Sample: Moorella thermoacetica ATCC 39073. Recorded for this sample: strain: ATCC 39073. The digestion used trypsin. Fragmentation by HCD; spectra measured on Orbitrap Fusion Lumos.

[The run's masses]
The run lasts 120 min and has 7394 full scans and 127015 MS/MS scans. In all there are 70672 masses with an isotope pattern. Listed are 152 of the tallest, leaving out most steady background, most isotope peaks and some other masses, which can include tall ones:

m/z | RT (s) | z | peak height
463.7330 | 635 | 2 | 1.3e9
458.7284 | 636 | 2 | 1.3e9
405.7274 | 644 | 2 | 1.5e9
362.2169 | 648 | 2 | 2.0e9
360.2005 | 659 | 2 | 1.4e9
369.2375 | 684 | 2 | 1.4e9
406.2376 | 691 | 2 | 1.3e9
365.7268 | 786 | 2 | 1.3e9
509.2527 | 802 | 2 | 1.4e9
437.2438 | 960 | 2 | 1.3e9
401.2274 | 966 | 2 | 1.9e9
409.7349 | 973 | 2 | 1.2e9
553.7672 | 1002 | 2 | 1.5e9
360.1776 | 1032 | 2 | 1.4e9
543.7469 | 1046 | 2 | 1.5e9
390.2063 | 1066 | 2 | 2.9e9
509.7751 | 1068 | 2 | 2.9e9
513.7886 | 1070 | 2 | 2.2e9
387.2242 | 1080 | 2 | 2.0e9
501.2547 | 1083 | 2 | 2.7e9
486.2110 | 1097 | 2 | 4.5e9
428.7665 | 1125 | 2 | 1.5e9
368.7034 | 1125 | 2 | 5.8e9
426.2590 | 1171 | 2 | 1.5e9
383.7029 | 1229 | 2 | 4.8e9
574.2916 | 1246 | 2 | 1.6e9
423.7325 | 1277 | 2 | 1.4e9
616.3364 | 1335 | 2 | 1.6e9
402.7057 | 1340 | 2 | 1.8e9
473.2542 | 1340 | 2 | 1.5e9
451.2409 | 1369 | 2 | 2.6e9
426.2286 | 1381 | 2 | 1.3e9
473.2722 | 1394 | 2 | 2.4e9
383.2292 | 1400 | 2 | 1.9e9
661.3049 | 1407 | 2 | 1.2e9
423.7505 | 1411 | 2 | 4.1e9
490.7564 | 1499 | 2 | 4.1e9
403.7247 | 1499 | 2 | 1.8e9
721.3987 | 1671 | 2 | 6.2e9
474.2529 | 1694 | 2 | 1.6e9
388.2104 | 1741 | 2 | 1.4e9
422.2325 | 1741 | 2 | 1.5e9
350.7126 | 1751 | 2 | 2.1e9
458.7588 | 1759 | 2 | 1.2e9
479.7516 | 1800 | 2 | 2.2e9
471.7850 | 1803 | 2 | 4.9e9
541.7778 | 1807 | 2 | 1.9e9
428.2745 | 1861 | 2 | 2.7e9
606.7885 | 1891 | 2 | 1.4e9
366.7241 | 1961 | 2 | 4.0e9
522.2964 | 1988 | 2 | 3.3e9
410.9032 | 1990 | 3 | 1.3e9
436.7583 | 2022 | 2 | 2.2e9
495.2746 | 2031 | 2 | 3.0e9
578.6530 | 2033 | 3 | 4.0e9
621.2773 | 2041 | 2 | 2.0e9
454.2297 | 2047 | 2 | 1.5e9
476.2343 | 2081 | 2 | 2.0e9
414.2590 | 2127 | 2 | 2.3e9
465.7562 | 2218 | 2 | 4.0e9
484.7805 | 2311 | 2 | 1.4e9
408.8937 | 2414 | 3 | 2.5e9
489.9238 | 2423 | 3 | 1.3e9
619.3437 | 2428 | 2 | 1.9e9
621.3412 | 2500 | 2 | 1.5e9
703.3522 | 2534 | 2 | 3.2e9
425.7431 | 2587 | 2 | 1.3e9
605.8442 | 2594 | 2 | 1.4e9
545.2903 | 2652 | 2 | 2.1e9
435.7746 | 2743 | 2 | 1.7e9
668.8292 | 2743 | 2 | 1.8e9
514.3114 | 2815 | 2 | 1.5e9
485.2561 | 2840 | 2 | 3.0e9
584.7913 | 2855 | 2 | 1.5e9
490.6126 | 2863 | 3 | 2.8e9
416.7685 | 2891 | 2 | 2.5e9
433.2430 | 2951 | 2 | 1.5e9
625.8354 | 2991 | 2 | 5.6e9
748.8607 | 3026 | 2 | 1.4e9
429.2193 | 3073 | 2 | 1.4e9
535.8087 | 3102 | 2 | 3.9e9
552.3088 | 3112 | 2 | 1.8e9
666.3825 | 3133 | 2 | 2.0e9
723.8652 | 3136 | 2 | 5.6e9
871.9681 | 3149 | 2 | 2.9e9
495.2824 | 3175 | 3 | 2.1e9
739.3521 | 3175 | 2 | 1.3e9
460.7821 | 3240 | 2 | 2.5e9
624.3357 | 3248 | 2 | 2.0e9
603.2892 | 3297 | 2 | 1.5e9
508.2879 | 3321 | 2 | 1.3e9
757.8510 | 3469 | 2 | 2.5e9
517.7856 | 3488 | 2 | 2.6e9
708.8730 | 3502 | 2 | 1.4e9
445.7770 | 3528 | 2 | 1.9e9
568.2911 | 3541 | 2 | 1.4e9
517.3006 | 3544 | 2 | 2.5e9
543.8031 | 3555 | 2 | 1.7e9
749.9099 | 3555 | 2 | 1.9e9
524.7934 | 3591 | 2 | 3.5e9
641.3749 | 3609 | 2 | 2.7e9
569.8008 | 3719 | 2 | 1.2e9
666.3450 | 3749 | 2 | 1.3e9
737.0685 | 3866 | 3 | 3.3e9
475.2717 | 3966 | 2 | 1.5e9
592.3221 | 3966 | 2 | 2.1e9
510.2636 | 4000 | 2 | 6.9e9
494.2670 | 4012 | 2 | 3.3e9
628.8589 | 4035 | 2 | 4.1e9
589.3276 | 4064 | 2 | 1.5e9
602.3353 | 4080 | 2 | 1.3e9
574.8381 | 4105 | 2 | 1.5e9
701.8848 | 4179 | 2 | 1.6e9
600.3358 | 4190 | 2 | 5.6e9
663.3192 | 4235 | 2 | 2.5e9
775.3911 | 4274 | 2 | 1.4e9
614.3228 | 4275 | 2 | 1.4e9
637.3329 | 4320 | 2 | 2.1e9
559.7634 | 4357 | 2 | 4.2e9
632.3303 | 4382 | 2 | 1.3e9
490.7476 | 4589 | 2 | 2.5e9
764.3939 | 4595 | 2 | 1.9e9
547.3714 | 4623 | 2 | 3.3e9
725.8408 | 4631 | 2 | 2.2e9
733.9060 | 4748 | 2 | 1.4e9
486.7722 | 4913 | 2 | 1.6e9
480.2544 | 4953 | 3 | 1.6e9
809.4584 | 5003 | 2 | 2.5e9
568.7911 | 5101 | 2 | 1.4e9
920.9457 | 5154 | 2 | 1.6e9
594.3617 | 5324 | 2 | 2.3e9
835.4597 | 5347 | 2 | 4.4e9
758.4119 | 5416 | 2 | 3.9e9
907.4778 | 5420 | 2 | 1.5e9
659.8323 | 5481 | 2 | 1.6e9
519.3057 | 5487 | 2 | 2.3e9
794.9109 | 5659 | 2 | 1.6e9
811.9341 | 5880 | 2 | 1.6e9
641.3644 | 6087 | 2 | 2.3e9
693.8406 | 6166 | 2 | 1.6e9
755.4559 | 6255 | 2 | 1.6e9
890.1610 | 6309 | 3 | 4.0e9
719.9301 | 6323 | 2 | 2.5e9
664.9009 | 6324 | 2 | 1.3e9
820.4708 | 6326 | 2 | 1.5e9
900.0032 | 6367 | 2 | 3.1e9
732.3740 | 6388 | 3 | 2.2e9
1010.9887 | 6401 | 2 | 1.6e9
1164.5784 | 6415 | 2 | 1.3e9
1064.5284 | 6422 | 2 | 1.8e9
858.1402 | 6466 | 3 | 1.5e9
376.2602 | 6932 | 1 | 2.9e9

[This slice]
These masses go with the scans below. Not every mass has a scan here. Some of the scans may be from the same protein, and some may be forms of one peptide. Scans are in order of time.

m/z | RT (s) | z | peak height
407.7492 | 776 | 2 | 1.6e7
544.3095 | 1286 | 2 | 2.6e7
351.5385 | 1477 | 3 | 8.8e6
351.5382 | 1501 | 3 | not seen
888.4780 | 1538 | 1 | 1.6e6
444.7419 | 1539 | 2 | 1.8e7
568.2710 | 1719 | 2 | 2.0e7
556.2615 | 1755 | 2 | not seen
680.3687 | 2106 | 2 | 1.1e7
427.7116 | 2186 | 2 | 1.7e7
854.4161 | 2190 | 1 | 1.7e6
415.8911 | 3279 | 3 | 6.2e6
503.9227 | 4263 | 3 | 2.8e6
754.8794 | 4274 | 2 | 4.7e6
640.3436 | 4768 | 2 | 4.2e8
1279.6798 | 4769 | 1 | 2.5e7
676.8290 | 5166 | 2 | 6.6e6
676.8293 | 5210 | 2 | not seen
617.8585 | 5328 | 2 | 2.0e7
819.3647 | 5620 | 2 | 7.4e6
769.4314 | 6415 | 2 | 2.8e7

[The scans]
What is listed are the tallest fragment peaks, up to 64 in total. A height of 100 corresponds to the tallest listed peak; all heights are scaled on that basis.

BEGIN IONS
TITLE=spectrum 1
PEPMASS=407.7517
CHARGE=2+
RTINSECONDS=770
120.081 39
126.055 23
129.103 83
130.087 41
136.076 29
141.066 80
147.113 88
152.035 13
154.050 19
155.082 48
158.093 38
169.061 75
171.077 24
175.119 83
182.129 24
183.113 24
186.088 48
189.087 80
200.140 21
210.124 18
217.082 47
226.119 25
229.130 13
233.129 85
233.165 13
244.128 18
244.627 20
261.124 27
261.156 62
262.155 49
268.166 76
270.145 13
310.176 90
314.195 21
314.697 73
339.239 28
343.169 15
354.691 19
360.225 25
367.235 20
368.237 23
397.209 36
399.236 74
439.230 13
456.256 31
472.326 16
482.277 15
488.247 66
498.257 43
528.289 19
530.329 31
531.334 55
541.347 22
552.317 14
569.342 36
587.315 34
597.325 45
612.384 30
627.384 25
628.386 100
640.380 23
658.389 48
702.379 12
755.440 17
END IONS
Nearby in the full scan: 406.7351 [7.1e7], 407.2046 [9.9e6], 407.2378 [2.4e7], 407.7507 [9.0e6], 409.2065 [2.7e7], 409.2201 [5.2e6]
Fragment assignments: {"175.119": "y1 +R", "472.326": "y4 +LLA", "658.389": "y6 +GE", "343.169": "b3 +RGE", "456.256": "b4 +L", "569.342": "b5 +L", "640.380": "b6 +A", "158.093": "y1-NH3", "229.130": "y2-NH3", "439.230": "b4-NH3", "552.317": "b5-NH3", "541.347": "a5", "612.384": "a6", "399.236": "prec-NH3^2"}
Putative peptide: RGELLAR (prob. 0.90)
Protein: UDP-N-acetylmuramate--L-alanine ligase (murC, Q2RK78)

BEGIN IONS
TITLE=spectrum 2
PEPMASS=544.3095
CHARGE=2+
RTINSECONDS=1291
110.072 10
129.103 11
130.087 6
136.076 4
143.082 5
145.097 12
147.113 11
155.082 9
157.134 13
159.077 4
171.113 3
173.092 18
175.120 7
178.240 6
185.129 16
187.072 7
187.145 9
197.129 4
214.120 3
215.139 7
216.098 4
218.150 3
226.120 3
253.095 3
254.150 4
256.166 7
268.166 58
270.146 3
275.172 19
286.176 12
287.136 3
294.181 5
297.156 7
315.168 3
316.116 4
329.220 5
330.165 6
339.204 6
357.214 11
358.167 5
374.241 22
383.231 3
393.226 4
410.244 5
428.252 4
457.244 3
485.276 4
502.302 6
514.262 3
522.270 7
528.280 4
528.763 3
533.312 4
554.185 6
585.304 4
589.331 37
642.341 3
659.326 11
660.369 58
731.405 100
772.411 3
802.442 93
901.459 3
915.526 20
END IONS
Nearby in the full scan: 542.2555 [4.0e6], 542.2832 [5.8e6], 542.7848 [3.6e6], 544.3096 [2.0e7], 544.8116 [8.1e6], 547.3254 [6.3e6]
Fragment assignments: {"147.113": "y1 +K", "218.150": "y2 +A", "275.172": "y3 +G", "374.241": "y4 +V", "502.302": "y5 +Q", "589.331": "y6 +S", "660.369": "y7 +A", "731.405": "y8 +A", "802.442": "y9 +A", "915.526": "y10 +L", "173.092": "b2 +AT", "286.176": "b3 +L", "357.214": "b4 +A", "428.252": "b5 +A", "129.103": "y1-H2O", "130.087": "y1-NH3", "485.276": "y5-NH3", "155.082": "b2-H2O", "268.166": "b3-H2O", "339.204": "b4-H2O", "410.244": "b5-H2O", "145.097": "a2", "329.220": "a4", "143.082": "AA internal", "157.134": "LA-CO internal", "159.077": "AS internal", "185.129": "LA internal", "187.145": "TL-CO internal", "197.129": "TL-H2O internal", "214.120": "AAA internal", "215.139": "TL internal", "216.098": "SQ internal", "256.166": "LAA internal", "287.136": "ASQ internal", "297.156": "SQV-H2O internal", "315.168": "SQV internal"}
Putative peptide: ATLAAASQVGAK (prob. 0.99)
Protein: UDP-N-acetylmuramate--L-alanine ligase (murC, Q2RK78)
Likely interfering peptide: GEEIHEFAR, 2+, precursor 544.26. Ions: y1 175.120, b2 187.072, b3 316.116, y3 393.226, y4 522.270, y5 659.326, y6 772.411, y7 901.459

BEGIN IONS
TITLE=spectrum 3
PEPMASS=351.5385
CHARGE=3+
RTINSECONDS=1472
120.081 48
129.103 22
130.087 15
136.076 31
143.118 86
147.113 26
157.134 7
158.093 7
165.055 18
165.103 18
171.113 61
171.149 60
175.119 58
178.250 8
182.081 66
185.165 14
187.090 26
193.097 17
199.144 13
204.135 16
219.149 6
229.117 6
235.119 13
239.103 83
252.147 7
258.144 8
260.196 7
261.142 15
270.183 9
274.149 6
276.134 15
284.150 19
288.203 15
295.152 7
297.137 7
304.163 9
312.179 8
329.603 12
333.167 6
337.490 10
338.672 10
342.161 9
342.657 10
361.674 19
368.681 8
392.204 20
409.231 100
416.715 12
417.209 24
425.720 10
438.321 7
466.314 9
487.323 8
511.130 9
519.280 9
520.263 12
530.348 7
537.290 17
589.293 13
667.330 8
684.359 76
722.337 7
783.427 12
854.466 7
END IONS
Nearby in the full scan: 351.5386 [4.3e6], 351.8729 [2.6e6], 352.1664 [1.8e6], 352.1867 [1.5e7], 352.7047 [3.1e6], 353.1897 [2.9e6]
Fragment assignments: {"175.119": "y1 +R", "312.179": "y2 +H", "409.231": "y3 +P", "537.290": "y4 +Q", "684.359": "y5 +F", "783.427": "y6 +V", "854.466": "y7 +A", "199.144": "b2 +VV", "270.183": "b3 +A", "158.093": "y1-NH3", "295.152": "y2-NH3", "392.204": "y3-NH3", "519.280": "y4-H2O", "520.263": "y4-NH3", "667.330": "y5-NH3", "171.149": "a2", "120.081": "imm(F)"}
Putative peptide: VVAVFQPHR (prob. 0.99)
Protein: UDP-N-acetylmuramate--L-alanine ligase (murC, Q2RK78)

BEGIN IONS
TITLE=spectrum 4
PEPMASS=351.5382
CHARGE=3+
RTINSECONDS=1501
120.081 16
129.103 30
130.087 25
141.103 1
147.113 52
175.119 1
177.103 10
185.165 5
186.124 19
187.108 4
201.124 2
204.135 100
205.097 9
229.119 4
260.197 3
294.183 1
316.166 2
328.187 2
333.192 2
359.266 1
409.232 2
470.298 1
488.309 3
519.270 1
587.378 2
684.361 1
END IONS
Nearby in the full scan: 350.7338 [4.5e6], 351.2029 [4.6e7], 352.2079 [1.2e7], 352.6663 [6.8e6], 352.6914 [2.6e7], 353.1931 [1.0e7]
Same precursor as scan 3 and at about the same time. Recurring here: that scan's y1, y3 and y5.
Fragment assignments: {"175.119": "y1 +R", "409.232": "y3 +PH", "684.361": "y5 +FQ", "120.081": "imm(F)"}
Putative peptide: VVAVFQPHR (prob. 0.90)
Protein: UDP-N-acetylmuramate--L-alanine ligase (murC, Q2RK78)

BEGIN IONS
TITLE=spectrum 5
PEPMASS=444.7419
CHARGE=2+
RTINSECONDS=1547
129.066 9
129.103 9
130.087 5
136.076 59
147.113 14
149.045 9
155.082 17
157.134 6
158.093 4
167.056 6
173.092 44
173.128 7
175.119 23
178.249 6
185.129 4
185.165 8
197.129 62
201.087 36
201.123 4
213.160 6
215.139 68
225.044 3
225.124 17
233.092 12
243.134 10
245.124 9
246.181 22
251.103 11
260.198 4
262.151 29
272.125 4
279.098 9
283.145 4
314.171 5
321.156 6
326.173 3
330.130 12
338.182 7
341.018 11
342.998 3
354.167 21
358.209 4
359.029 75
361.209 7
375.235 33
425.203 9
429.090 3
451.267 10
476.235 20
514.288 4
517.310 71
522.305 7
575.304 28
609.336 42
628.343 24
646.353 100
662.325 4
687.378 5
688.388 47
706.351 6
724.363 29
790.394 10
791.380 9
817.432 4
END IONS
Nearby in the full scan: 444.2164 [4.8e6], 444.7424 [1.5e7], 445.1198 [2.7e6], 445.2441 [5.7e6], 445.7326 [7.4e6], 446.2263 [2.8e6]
Fragment assignments: {"175.119": "y1 +R", "262.151": "y2 +S", "375.235": "y3 +L", "517.310": "y5 +AA", "646.353": "y6 +E", "243.134": "b2 +EI", "158.093": "y1-NH3", "245.124": "y2-NH3", "358.209": "y3-NH3", "628.343": "y6-H2O", "225.124": "b2-H2O", "354.167": "b3-H2O", "425.203": "b4-H2O", "215.139": "a2", "157.134": "AL-CO internal", "173.092": "EA-CO internal", "173.128": "LS-CO internal", "185.129": "AL internal", "201.087": "EA internal", "201.123": "LS internal", "272.125": "EAA internal", "314.171": "IEA internal"}
Putative peptide: EIEAALSR (prob. 0.85); or another sequence or form (prob. 0.15)
Likely interfering peptide: YDSAIYR, 2+, precursor 444.22. Ions: b2 279.098, y2 338.182, y3 451.267, y4 522.305, y5 609.336, y6 724.363

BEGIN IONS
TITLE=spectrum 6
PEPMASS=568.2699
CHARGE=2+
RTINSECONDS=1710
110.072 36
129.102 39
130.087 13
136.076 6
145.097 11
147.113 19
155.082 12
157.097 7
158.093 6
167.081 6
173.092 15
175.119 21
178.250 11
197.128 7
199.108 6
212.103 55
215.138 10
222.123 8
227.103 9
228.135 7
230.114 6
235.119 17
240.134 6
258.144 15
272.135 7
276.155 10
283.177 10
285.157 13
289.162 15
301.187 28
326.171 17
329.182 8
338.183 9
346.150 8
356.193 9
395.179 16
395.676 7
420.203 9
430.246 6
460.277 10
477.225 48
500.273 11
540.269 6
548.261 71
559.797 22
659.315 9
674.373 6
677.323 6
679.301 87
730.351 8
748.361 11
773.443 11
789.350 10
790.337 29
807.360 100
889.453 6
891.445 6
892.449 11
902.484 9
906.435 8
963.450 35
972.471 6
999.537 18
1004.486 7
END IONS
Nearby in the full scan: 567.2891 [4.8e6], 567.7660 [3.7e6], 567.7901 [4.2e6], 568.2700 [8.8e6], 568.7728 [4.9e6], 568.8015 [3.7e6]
Fragment assignments: {"175.119": "y1 +R", "289.162": "y3 +GG", "420.203": "y4 +M", "477.225": "y5 +G", "548.261": "y6 +A", "679.301": "y7 +M", "807.360": "y8 +Q", "906.435": "y9 +V", "963.450": "y10 +G", "173.092": "b2 +AT", "230.114": "b3 +G", "329.182": "b4 +V", "659.315": "b7 +QMA", "158.093": "y1-NH3", "272.135": "y3-NH3", "790.337": "y8-NH3", "155.082": "b2-H2O", "212.103": "b3-H2O", "145.097": "a2", "301.187": "a4", "129.102": "GV-CO internal", "157.097": "GV internal", "228.135": "VQ internal", "240.134": "TGV-H2O internal", "258.144": "TGV internal", "285.157": "GVQ internal"}
Putative peptide: ATGVQMAGMGGR (prob. 0.99)
Protein: UDP-N-acetylmuramate--L-alanine ligase (murC, Q2RK78)
Likely interfering peptide: HPEVVDALEK, 2+, precursor 568.80. Ions: y1 147.113, b2 235.119, y2 276.155, y4 460.277, y6 674.373, b6 677.323, b7 748.361, y7 773.443, y8 902.484, y9 999.537

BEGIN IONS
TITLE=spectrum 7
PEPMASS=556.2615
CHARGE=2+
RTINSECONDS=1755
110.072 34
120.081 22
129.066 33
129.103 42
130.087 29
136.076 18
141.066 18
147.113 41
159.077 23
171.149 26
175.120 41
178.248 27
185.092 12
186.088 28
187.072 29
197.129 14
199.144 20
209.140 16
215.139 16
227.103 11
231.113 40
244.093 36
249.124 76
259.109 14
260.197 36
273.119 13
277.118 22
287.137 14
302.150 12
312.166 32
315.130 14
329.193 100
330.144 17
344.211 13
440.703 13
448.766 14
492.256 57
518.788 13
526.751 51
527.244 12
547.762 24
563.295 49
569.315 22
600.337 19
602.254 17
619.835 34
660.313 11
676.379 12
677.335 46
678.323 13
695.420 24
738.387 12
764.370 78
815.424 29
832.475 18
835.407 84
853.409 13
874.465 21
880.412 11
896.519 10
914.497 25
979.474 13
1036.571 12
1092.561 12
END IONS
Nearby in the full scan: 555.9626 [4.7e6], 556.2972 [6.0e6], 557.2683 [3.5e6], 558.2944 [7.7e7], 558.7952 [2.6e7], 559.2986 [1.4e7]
Fragment assignments: {"175.120": "y1 +R", "329.193": "y3 +PG", "492.256": "y4 +Y", "563.295": "y5 +A", "677.335": "y6 +N", "764.370": "y7 +S", "835.407": "y8 +A", "277.118": "b2 +EF", "312.166": "y3-NH3", "660.313": "y6-NH3", "259.109": "b2-H2O", "330.144": "b3-H2O", "602.254": "b6-H2O", "249.124": "a2", "273.119": "ASN internal", "120.081": "imm(F)", "136.076": "imm(Y)"}
Putative peptide: EFASNAYPGR (prob. 0.99)
Protein: UDP-N-acetylmuramate--L-alanine ligase (murC, Q2RK78)
Likely interfering peptide: AGGELTTGFHHQAVLK, 3+, precursor 555.96. Ions: b2 129.066, y1 147.113, b3 186.088, y2 260.197, b4 315.130, y6 695.420, y7 832.475, y9 1036.571

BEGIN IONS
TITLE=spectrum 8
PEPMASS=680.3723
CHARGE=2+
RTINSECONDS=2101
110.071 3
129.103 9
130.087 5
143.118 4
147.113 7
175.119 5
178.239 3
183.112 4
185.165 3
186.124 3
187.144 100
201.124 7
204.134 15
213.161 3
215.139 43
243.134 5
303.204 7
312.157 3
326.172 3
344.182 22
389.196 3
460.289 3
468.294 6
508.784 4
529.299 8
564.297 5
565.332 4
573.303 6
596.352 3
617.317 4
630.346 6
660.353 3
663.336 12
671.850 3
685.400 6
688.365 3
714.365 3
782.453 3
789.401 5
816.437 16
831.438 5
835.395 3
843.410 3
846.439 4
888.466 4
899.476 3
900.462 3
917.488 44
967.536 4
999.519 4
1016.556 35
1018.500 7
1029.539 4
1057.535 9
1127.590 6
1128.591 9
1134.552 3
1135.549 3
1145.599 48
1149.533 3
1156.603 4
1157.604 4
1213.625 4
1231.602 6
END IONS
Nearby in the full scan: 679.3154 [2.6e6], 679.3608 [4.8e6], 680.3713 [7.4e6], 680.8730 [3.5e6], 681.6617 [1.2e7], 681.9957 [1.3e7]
Fragment assignments: none
Putative peptide: not identified

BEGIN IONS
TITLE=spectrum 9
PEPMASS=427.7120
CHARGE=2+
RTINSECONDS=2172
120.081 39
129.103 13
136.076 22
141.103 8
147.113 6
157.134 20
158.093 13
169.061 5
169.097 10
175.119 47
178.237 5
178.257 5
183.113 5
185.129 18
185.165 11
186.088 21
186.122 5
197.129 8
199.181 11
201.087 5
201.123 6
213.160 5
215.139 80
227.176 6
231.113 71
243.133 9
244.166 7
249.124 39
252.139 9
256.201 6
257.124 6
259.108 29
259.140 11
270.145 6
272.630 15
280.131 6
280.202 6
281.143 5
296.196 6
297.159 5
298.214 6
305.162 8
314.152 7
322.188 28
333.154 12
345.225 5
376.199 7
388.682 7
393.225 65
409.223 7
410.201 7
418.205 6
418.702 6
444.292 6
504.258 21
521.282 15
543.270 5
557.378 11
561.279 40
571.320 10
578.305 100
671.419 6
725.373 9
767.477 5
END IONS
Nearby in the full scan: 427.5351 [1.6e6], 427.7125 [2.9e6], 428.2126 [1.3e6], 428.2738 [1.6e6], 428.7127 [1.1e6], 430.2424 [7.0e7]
Fragment assignments: {"175.119": "y1 +R", "322.188": "y2 +F", "393.225": "y3 +A", "521.282": "y4 +Q", "578.305": "y5 +G", "725.373": "y6 +F", "158.093": "y1-NH3", "305.162": "y2-NH3", "376.199": "y3-NH3", "504.258": "y4-NH3", "561.279": "y5-NH3", "281.143": "y5-NH3^2", "259.108": "b2-H2O", "249.124": "a2", "418.702": "prec-H2O^2", "186.088": "GQ internal", "257.124": "GQA internal", "333.154": "FGQ internal", "120.081": "imm(F)"}
Putative peptide: EFGQAFR (prob. 0.99)
Protein: UDP-N-acetylmuramate--L-alanine ligase (murC, Q2RK78)

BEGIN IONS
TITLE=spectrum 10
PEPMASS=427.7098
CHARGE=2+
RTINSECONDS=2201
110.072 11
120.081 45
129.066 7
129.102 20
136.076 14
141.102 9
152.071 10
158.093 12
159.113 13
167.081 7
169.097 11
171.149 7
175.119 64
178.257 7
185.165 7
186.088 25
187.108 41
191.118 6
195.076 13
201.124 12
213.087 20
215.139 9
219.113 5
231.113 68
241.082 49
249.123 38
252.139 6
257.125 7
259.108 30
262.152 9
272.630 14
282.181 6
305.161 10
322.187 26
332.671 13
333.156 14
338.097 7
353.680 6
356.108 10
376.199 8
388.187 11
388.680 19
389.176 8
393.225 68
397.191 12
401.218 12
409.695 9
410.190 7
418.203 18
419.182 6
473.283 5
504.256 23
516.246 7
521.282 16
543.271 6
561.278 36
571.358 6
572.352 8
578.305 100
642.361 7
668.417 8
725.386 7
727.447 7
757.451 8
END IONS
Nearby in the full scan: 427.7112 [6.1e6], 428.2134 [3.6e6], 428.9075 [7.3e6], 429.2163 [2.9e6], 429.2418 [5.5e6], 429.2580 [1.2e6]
The same precursor as scan 9 and at about the same time. Shared peaks include that scan's y1, y2, y3, y4 and y5.
Fragment assignments: {"175.119": "y1 +R", "322.187": "y2 +F", "393.225": "y3 +A", "521.282": "y4 +Q", "578.305": "y5 +G", "158.093": "y1-NH3", "305.161": "y2-NH3", "376.199": "y3-NH3", "504.256": "y4-NH3", "561.278": "y5-NH3", "259.108": "b2-H2O", "249.123": "a2", "186.088": "GQ internal", "191.118": "AF-CO internal", "219.113": "AF internal", "257.125": "GQA internal", "333.156": "FGQ internal", "120.081": "imm(F)"}
Putative peptide: EFGQAFR (prob. 0.99)
Protein: UDP-N-acetylmuramate--L-alanine ligase (murC, Q2RK78)

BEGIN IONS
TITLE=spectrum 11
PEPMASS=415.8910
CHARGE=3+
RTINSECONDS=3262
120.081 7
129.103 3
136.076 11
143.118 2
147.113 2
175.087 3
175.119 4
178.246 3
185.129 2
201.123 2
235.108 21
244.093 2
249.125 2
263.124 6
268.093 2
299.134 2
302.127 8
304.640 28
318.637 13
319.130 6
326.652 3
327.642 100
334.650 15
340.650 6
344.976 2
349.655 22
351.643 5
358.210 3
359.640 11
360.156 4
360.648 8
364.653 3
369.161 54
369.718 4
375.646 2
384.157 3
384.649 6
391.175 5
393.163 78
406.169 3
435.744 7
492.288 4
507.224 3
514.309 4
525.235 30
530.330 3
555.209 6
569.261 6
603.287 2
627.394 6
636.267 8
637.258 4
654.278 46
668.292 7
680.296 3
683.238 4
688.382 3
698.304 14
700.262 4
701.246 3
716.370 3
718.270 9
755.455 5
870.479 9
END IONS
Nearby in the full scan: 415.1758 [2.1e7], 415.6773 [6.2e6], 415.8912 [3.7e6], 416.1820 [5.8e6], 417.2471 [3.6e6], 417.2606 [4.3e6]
Fragment assignments: {"147.113": "y1 +K", "358.210": "y4 +PGG", "514.309": "y5 +R", "627.394": "y6 +I", "755.455": "y7 +Q", "870.479": "y8 +D", "435.744": "y8^2", "492.288": "y9^2 +I", "129.103": "y1-H2O", "369.718": "y7-NH3^2", "235.108": "a2", "120.081": "imm(F)"}
Putative peptide: DFIDQIRPGGK (prob. 0.90)
Protein: UDP-N-acetylmuramate--L-alanine ligase (murC, Q2RK78)

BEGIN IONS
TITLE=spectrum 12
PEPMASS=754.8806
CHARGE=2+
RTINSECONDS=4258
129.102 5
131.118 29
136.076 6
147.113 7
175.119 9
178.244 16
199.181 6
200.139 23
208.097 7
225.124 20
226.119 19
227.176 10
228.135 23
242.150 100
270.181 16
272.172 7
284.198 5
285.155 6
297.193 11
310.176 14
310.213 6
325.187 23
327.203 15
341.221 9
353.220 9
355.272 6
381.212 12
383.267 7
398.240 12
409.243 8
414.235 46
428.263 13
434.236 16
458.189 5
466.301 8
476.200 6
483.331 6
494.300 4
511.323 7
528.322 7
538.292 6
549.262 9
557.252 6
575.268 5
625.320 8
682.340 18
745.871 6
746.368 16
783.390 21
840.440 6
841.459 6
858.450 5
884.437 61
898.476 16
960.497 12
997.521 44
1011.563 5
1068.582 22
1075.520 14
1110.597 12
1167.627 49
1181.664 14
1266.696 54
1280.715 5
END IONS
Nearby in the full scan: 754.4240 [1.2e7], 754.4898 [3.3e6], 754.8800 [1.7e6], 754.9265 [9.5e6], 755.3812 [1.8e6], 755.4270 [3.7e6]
Fragment assignments: {"175.119": "y1 +R", "434.236": "y4 +GTT", "549.262": "y5 +D", "960.497": "b7", "1075.520": "b8 +D", "414.235": "b6-H2O^2", "745.871": "prec-H2O^2", "746.368": "prec-NH3^2"}
Putative peptide: RFEILWDDGTTR (prob. 0.90)
Protein: UDP-N-acetylmuramate--L-alanine ligase (murC, Q2RK78)
Likely interfering peptide: LQVGLITTGSEVYK, 2+, precursor 754.42. Ions: y1 147.113, b2 242.150, y2 310.176, b3 341.221, b4 398.240, y3 409.243, b5 511.323, y5 625.320, y6 682.340, y7 783.390, y8 884.437, y9 997.521, y10 1110.597, y11 1167.627, y12 1266.696

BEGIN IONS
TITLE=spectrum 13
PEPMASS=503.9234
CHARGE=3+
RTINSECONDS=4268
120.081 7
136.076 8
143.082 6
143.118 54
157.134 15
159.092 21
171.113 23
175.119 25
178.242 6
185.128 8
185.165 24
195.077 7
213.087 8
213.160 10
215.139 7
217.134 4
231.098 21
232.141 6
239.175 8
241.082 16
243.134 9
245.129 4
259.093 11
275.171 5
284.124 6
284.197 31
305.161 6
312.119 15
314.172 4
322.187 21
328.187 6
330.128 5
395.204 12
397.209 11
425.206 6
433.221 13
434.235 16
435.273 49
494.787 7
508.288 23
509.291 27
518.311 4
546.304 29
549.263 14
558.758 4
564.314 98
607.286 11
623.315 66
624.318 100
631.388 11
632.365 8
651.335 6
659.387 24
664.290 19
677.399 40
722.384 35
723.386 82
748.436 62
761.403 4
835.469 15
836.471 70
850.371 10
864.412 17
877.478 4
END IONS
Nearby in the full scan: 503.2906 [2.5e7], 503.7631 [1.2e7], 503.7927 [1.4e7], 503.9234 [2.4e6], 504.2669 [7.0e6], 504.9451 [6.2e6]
Fragment assignments: {"175.119": "y1 +R", "434.235": "y4 +GTT", "549.263": "y5 +D", "664.290": "y6 +D", "850.371": "y7 +W", "433.221": "b3 +RFE", "546.304": "b4 +I", "659.387": "b5 +L", "518.311": "a4", "120.081": "imm(F)", "159.092": "imm(W)"}
Putative peptide: RFEILWDDGTTR as its M+1 isotope (prob. 0.90)
Protein: UDP-N-acetylmuramate--L-alanine ligase (murC, Q2RK78)

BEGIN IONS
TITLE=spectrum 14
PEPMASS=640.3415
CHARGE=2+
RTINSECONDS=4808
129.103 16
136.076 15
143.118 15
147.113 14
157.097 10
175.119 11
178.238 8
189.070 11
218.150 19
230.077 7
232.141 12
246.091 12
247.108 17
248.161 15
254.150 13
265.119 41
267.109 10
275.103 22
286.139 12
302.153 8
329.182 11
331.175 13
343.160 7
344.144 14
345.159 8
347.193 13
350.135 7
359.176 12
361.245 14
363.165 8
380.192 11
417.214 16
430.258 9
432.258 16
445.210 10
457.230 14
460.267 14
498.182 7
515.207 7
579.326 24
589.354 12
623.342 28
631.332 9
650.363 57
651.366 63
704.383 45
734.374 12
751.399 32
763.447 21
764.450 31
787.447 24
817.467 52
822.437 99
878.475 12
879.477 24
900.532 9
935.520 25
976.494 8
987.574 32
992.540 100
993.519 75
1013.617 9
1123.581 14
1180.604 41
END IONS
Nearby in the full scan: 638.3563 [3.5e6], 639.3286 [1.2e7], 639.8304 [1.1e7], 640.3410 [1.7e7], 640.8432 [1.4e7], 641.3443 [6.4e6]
Fragment assignments: {"147.113": "y1 +K", "218.150": "y2 +A", "347.193": "y3 +E", "623.342": "y5 +YL", "751.399": "y6 +Q", "822.437": "y7 +A", "935.520": "y8 +L", "992.540": "y9 +G", "1123.581": "y10 +M", "1180.604": "y11 +G", "157.097": "b2 +VG", "345.159": "b4 +MG", "329.182": "y3-H2O", "734.374": "y6-NH3", "129.103": "a2", "631.332": "prec-H2O^2", "246.091": "GMG internal", "302.153": "MGL internal", "359.176": "GMGL internal", "363.165": "AQY internal", "136.076": "imm(Y)"}
Putative peptide: VGMGLAQYLEAK (prob. 0.99)
Protein: UDP-N-acetylmuramate--L-alanine ligase (murC, Q2RK78)
Likely interfering peptide: DGINDIAFTVGR, 2+, precursor 639.33. Ions: y1 175.119, y2 232.141, b3 286.139, y4 432.258, b5 515.207, y5 579.326, y6 650.363, y7 763.447, y8 878.475

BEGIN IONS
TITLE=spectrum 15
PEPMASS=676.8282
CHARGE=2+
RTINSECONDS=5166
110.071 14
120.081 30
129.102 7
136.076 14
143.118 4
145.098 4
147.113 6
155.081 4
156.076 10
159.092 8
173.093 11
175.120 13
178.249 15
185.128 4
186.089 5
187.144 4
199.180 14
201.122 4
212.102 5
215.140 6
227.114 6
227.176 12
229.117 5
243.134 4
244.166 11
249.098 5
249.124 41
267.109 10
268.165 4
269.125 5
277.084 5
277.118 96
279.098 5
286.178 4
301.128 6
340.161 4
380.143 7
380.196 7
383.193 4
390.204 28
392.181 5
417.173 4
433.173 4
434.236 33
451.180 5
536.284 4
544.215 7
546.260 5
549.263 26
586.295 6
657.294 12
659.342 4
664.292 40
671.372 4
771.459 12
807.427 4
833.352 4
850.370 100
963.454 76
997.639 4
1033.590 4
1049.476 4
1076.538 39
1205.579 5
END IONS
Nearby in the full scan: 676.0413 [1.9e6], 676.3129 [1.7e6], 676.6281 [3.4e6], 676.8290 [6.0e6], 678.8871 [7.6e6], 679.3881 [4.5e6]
Against scan 12, this peptide measures about 156.10 Da lighter. Recurring here: that scan's y1, y4 and y5.
Fragment assignments: {"175.120": "y1 +R", "434.236": "y4 +GTT", "549.263": "y5 +D", "664.292": "y6 +D", "850.370": "y7 +W", "963.454": "y8 +L", "1076.538": "y9 +I", "1205.579": "y10 +E", "277.118": "b2 +FE", "390.204": "b3 +I", "417.173": "y7-NH3^2", "249.124": "a2", "199.180": "IL-CO internal", "215.140": "EI-CO internal", "227.176": "IL internal", "243.134": "EI internal", "120.081": "imm(F)", "159.092": "imm(W)"}
Putative peptide: FEILWDDGTTR (prob. 0.99)
Protein: UDP-N-acetylmuramate--L-alanine ligase (murC, Q2RK78)

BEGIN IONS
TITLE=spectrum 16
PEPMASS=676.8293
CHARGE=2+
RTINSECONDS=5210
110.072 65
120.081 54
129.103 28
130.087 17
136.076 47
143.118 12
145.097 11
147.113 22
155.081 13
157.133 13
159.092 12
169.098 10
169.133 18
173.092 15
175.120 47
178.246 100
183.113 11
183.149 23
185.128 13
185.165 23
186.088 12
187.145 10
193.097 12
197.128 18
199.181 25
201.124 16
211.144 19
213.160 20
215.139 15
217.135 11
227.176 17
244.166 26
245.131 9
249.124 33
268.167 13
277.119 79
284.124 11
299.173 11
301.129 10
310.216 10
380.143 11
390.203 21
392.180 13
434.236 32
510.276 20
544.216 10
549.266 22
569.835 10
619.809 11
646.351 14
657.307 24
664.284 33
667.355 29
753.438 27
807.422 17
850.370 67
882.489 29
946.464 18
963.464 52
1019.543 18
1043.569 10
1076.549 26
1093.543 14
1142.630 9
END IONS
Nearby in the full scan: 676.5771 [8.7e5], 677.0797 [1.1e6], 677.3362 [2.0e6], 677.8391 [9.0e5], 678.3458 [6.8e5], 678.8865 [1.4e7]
Same precursor as scan 15. Shared peaks include scan 15's b3, y1, y4, y5, y6, y7, y8 and y9.
Fragment assignments: {"175.120": "y1 +R", "434.236": "y4 +GTT", "549.266": "y5 +D", "664.284": "y6 +D", "850.370": "y7 +W", "963.464": "y8 +L", "1076.549": "y9 +I", "277.119": "b2 +FE", "390.203": "b3 +I", "249.124": "a2", "120.081": "imm(F)", "159.092": "imm(W)"}
Putative peptide: FEILWDDGTTR (prob. 0.99)
Protein: UDP-N-acetylmuramate--L-alanine ligase (murC, Q2RK78)

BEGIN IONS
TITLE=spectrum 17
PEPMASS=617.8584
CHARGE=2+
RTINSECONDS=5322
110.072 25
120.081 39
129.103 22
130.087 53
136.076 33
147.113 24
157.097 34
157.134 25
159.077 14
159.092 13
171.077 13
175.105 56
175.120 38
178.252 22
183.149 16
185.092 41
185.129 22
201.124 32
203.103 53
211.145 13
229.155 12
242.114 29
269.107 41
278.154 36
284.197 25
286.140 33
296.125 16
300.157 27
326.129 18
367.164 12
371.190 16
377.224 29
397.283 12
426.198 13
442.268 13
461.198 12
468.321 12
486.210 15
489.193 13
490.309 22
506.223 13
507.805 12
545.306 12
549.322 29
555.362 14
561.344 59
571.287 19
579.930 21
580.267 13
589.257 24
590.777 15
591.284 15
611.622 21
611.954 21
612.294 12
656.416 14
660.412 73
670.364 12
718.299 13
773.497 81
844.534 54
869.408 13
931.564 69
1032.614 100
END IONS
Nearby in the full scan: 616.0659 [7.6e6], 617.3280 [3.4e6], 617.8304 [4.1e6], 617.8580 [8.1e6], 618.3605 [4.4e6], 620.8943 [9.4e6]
Fragment assignments: {"147.113": "y1 +K", "278.154": "y2 +M", "377.224": "y3 +V", "490.309": "y4 +L", "561.344": "y5 +A", "660.412": "y6 +V", "773.497": "y7 +L", "844.534": "y8 +A", "931.564": "y9 +S", "1032.614": "y10 +T", "203.103": "b2 +TT", "129.103": "y1-H2O", "130.087": "y1-NH3", "507.805": "y10-H2O^2", "185.092": "b2-H2O", "286.140": "b3-H2O", "157.134": "AL-CO internal", "159.077": "SA internal", "185.129": "AL internal", "284.197": "ALV internal", "397.283": "LVAL internal"}
Putative peptide: TTTSALVALVMK (prob. 0.99)
Protein: UDP-N-acetylmuramate--L-alanine ligase (murC, Q2RK78)

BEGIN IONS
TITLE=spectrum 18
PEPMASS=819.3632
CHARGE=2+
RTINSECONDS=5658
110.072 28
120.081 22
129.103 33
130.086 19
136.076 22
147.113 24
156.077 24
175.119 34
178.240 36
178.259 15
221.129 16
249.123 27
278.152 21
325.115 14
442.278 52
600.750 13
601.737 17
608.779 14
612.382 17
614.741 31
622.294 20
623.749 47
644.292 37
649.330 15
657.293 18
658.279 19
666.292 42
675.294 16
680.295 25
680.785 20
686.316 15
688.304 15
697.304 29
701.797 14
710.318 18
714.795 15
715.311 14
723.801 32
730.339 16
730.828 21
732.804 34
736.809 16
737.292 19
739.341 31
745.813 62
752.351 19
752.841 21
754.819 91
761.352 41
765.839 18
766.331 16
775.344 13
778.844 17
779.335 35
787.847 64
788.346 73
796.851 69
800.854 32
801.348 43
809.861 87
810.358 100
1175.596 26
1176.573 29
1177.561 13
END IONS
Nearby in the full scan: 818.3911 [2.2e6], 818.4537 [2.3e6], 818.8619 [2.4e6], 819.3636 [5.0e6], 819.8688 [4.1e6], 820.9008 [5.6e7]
Fragment assignments: none
Putative peptide: unassigned

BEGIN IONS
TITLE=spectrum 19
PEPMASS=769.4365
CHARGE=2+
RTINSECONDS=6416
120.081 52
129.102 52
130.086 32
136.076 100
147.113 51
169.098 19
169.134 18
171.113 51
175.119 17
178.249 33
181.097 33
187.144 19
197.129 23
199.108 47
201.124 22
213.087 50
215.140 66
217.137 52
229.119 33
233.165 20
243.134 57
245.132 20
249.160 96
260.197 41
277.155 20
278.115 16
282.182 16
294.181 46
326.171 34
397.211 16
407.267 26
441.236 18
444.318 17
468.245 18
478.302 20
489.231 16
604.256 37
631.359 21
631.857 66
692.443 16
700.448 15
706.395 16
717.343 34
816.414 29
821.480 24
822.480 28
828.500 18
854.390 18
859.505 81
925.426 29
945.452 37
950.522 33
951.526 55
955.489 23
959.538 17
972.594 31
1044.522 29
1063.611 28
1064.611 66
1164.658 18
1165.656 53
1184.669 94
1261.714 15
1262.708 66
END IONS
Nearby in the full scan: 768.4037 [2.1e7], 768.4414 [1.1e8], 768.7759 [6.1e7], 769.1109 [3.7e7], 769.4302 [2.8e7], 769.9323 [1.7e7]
Fragment assignments: {"147.113": "y1 +K", "260.197": "y2 +L", "407.267": "y3 +F", "478.302": "y4 +A", "692.443": "y6 +TL", "821.480": "y7 +E", "950.522": "y8 +E", "1063.611": "y9 +L", "1164.658": "y10 +T", "1261.714": "y11 +P", "631.359": "y11^2", "277.155": "b2 +YL", "129.102": "y1-H2O", "130.086": "y1-NH3", "249.160": "a2", "441.236": "PTLE internal", "120.081": "imm(F)", "136.076": "imm(Y)"}
Putative peptide: YLPTLEETLAFLK (prob. 0.90)
Protein: UDP-N-acetylmuramate--L-alanine ligase (murC, Q2RK78)

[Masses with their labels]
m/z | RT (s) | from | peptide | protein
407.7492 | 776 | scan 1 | RGELLAR | murC
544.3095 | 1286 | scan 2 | ATLAAASQVGAK | murC
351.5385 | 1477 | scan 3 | VVAVFQPHR | murC
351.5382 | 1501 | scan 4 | VVAVFQPHR | murC
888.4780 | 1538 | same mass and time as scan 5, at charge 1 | EIEAALSR | -
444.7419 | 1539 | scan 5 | EIEAALSR | -
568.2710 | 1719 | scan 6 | ATGVQMAGMGGR | murC
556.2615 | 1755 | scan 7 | EFASNAYPGR | murC
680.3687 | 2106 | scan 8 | unknown | -
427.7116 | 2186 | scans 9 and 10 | EFGQAFR | murC
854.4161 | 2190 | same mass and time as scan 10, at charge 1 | EFGQAFR | murC
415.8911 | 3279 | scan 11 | DFIDQIRPGGK | murC
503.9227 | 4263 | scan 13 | RFEILWDDGTTR as its M+1 isotope | murC
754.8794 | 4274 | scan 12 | RFEILWDDGTTR | murC
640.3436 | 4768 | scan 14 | VGMGLAQYLEAK | murC
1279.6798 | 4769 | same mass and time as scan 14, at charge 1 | VGMGLAQYLEAK | murC
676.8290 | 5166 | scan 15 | FEILWDDGTTR | murC
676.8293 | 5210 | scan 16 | FEILWDDGTTR | murC
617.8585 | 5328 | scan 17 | TTTSALVALVMK | murC
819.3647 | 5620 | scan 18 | unknown | -
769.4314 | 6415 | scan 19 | YLPTLEETLAFLK | murC

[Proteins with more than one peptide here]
- Scans 1, 2, 3, 4, 6, 7, 9, 10, 11, 12, 13, 14, 15, 16, 17 and 19: 12 peptides of UDP-N-acetylmuramate--L-alanine ligase (murC, Q2RK78). These scans cover residues 97-103, 120-131, 147-156, 204-214, 248-259, 315-326, 340-351, 353-361, 371-377, 417-429 and 449-460 of its 468 residues.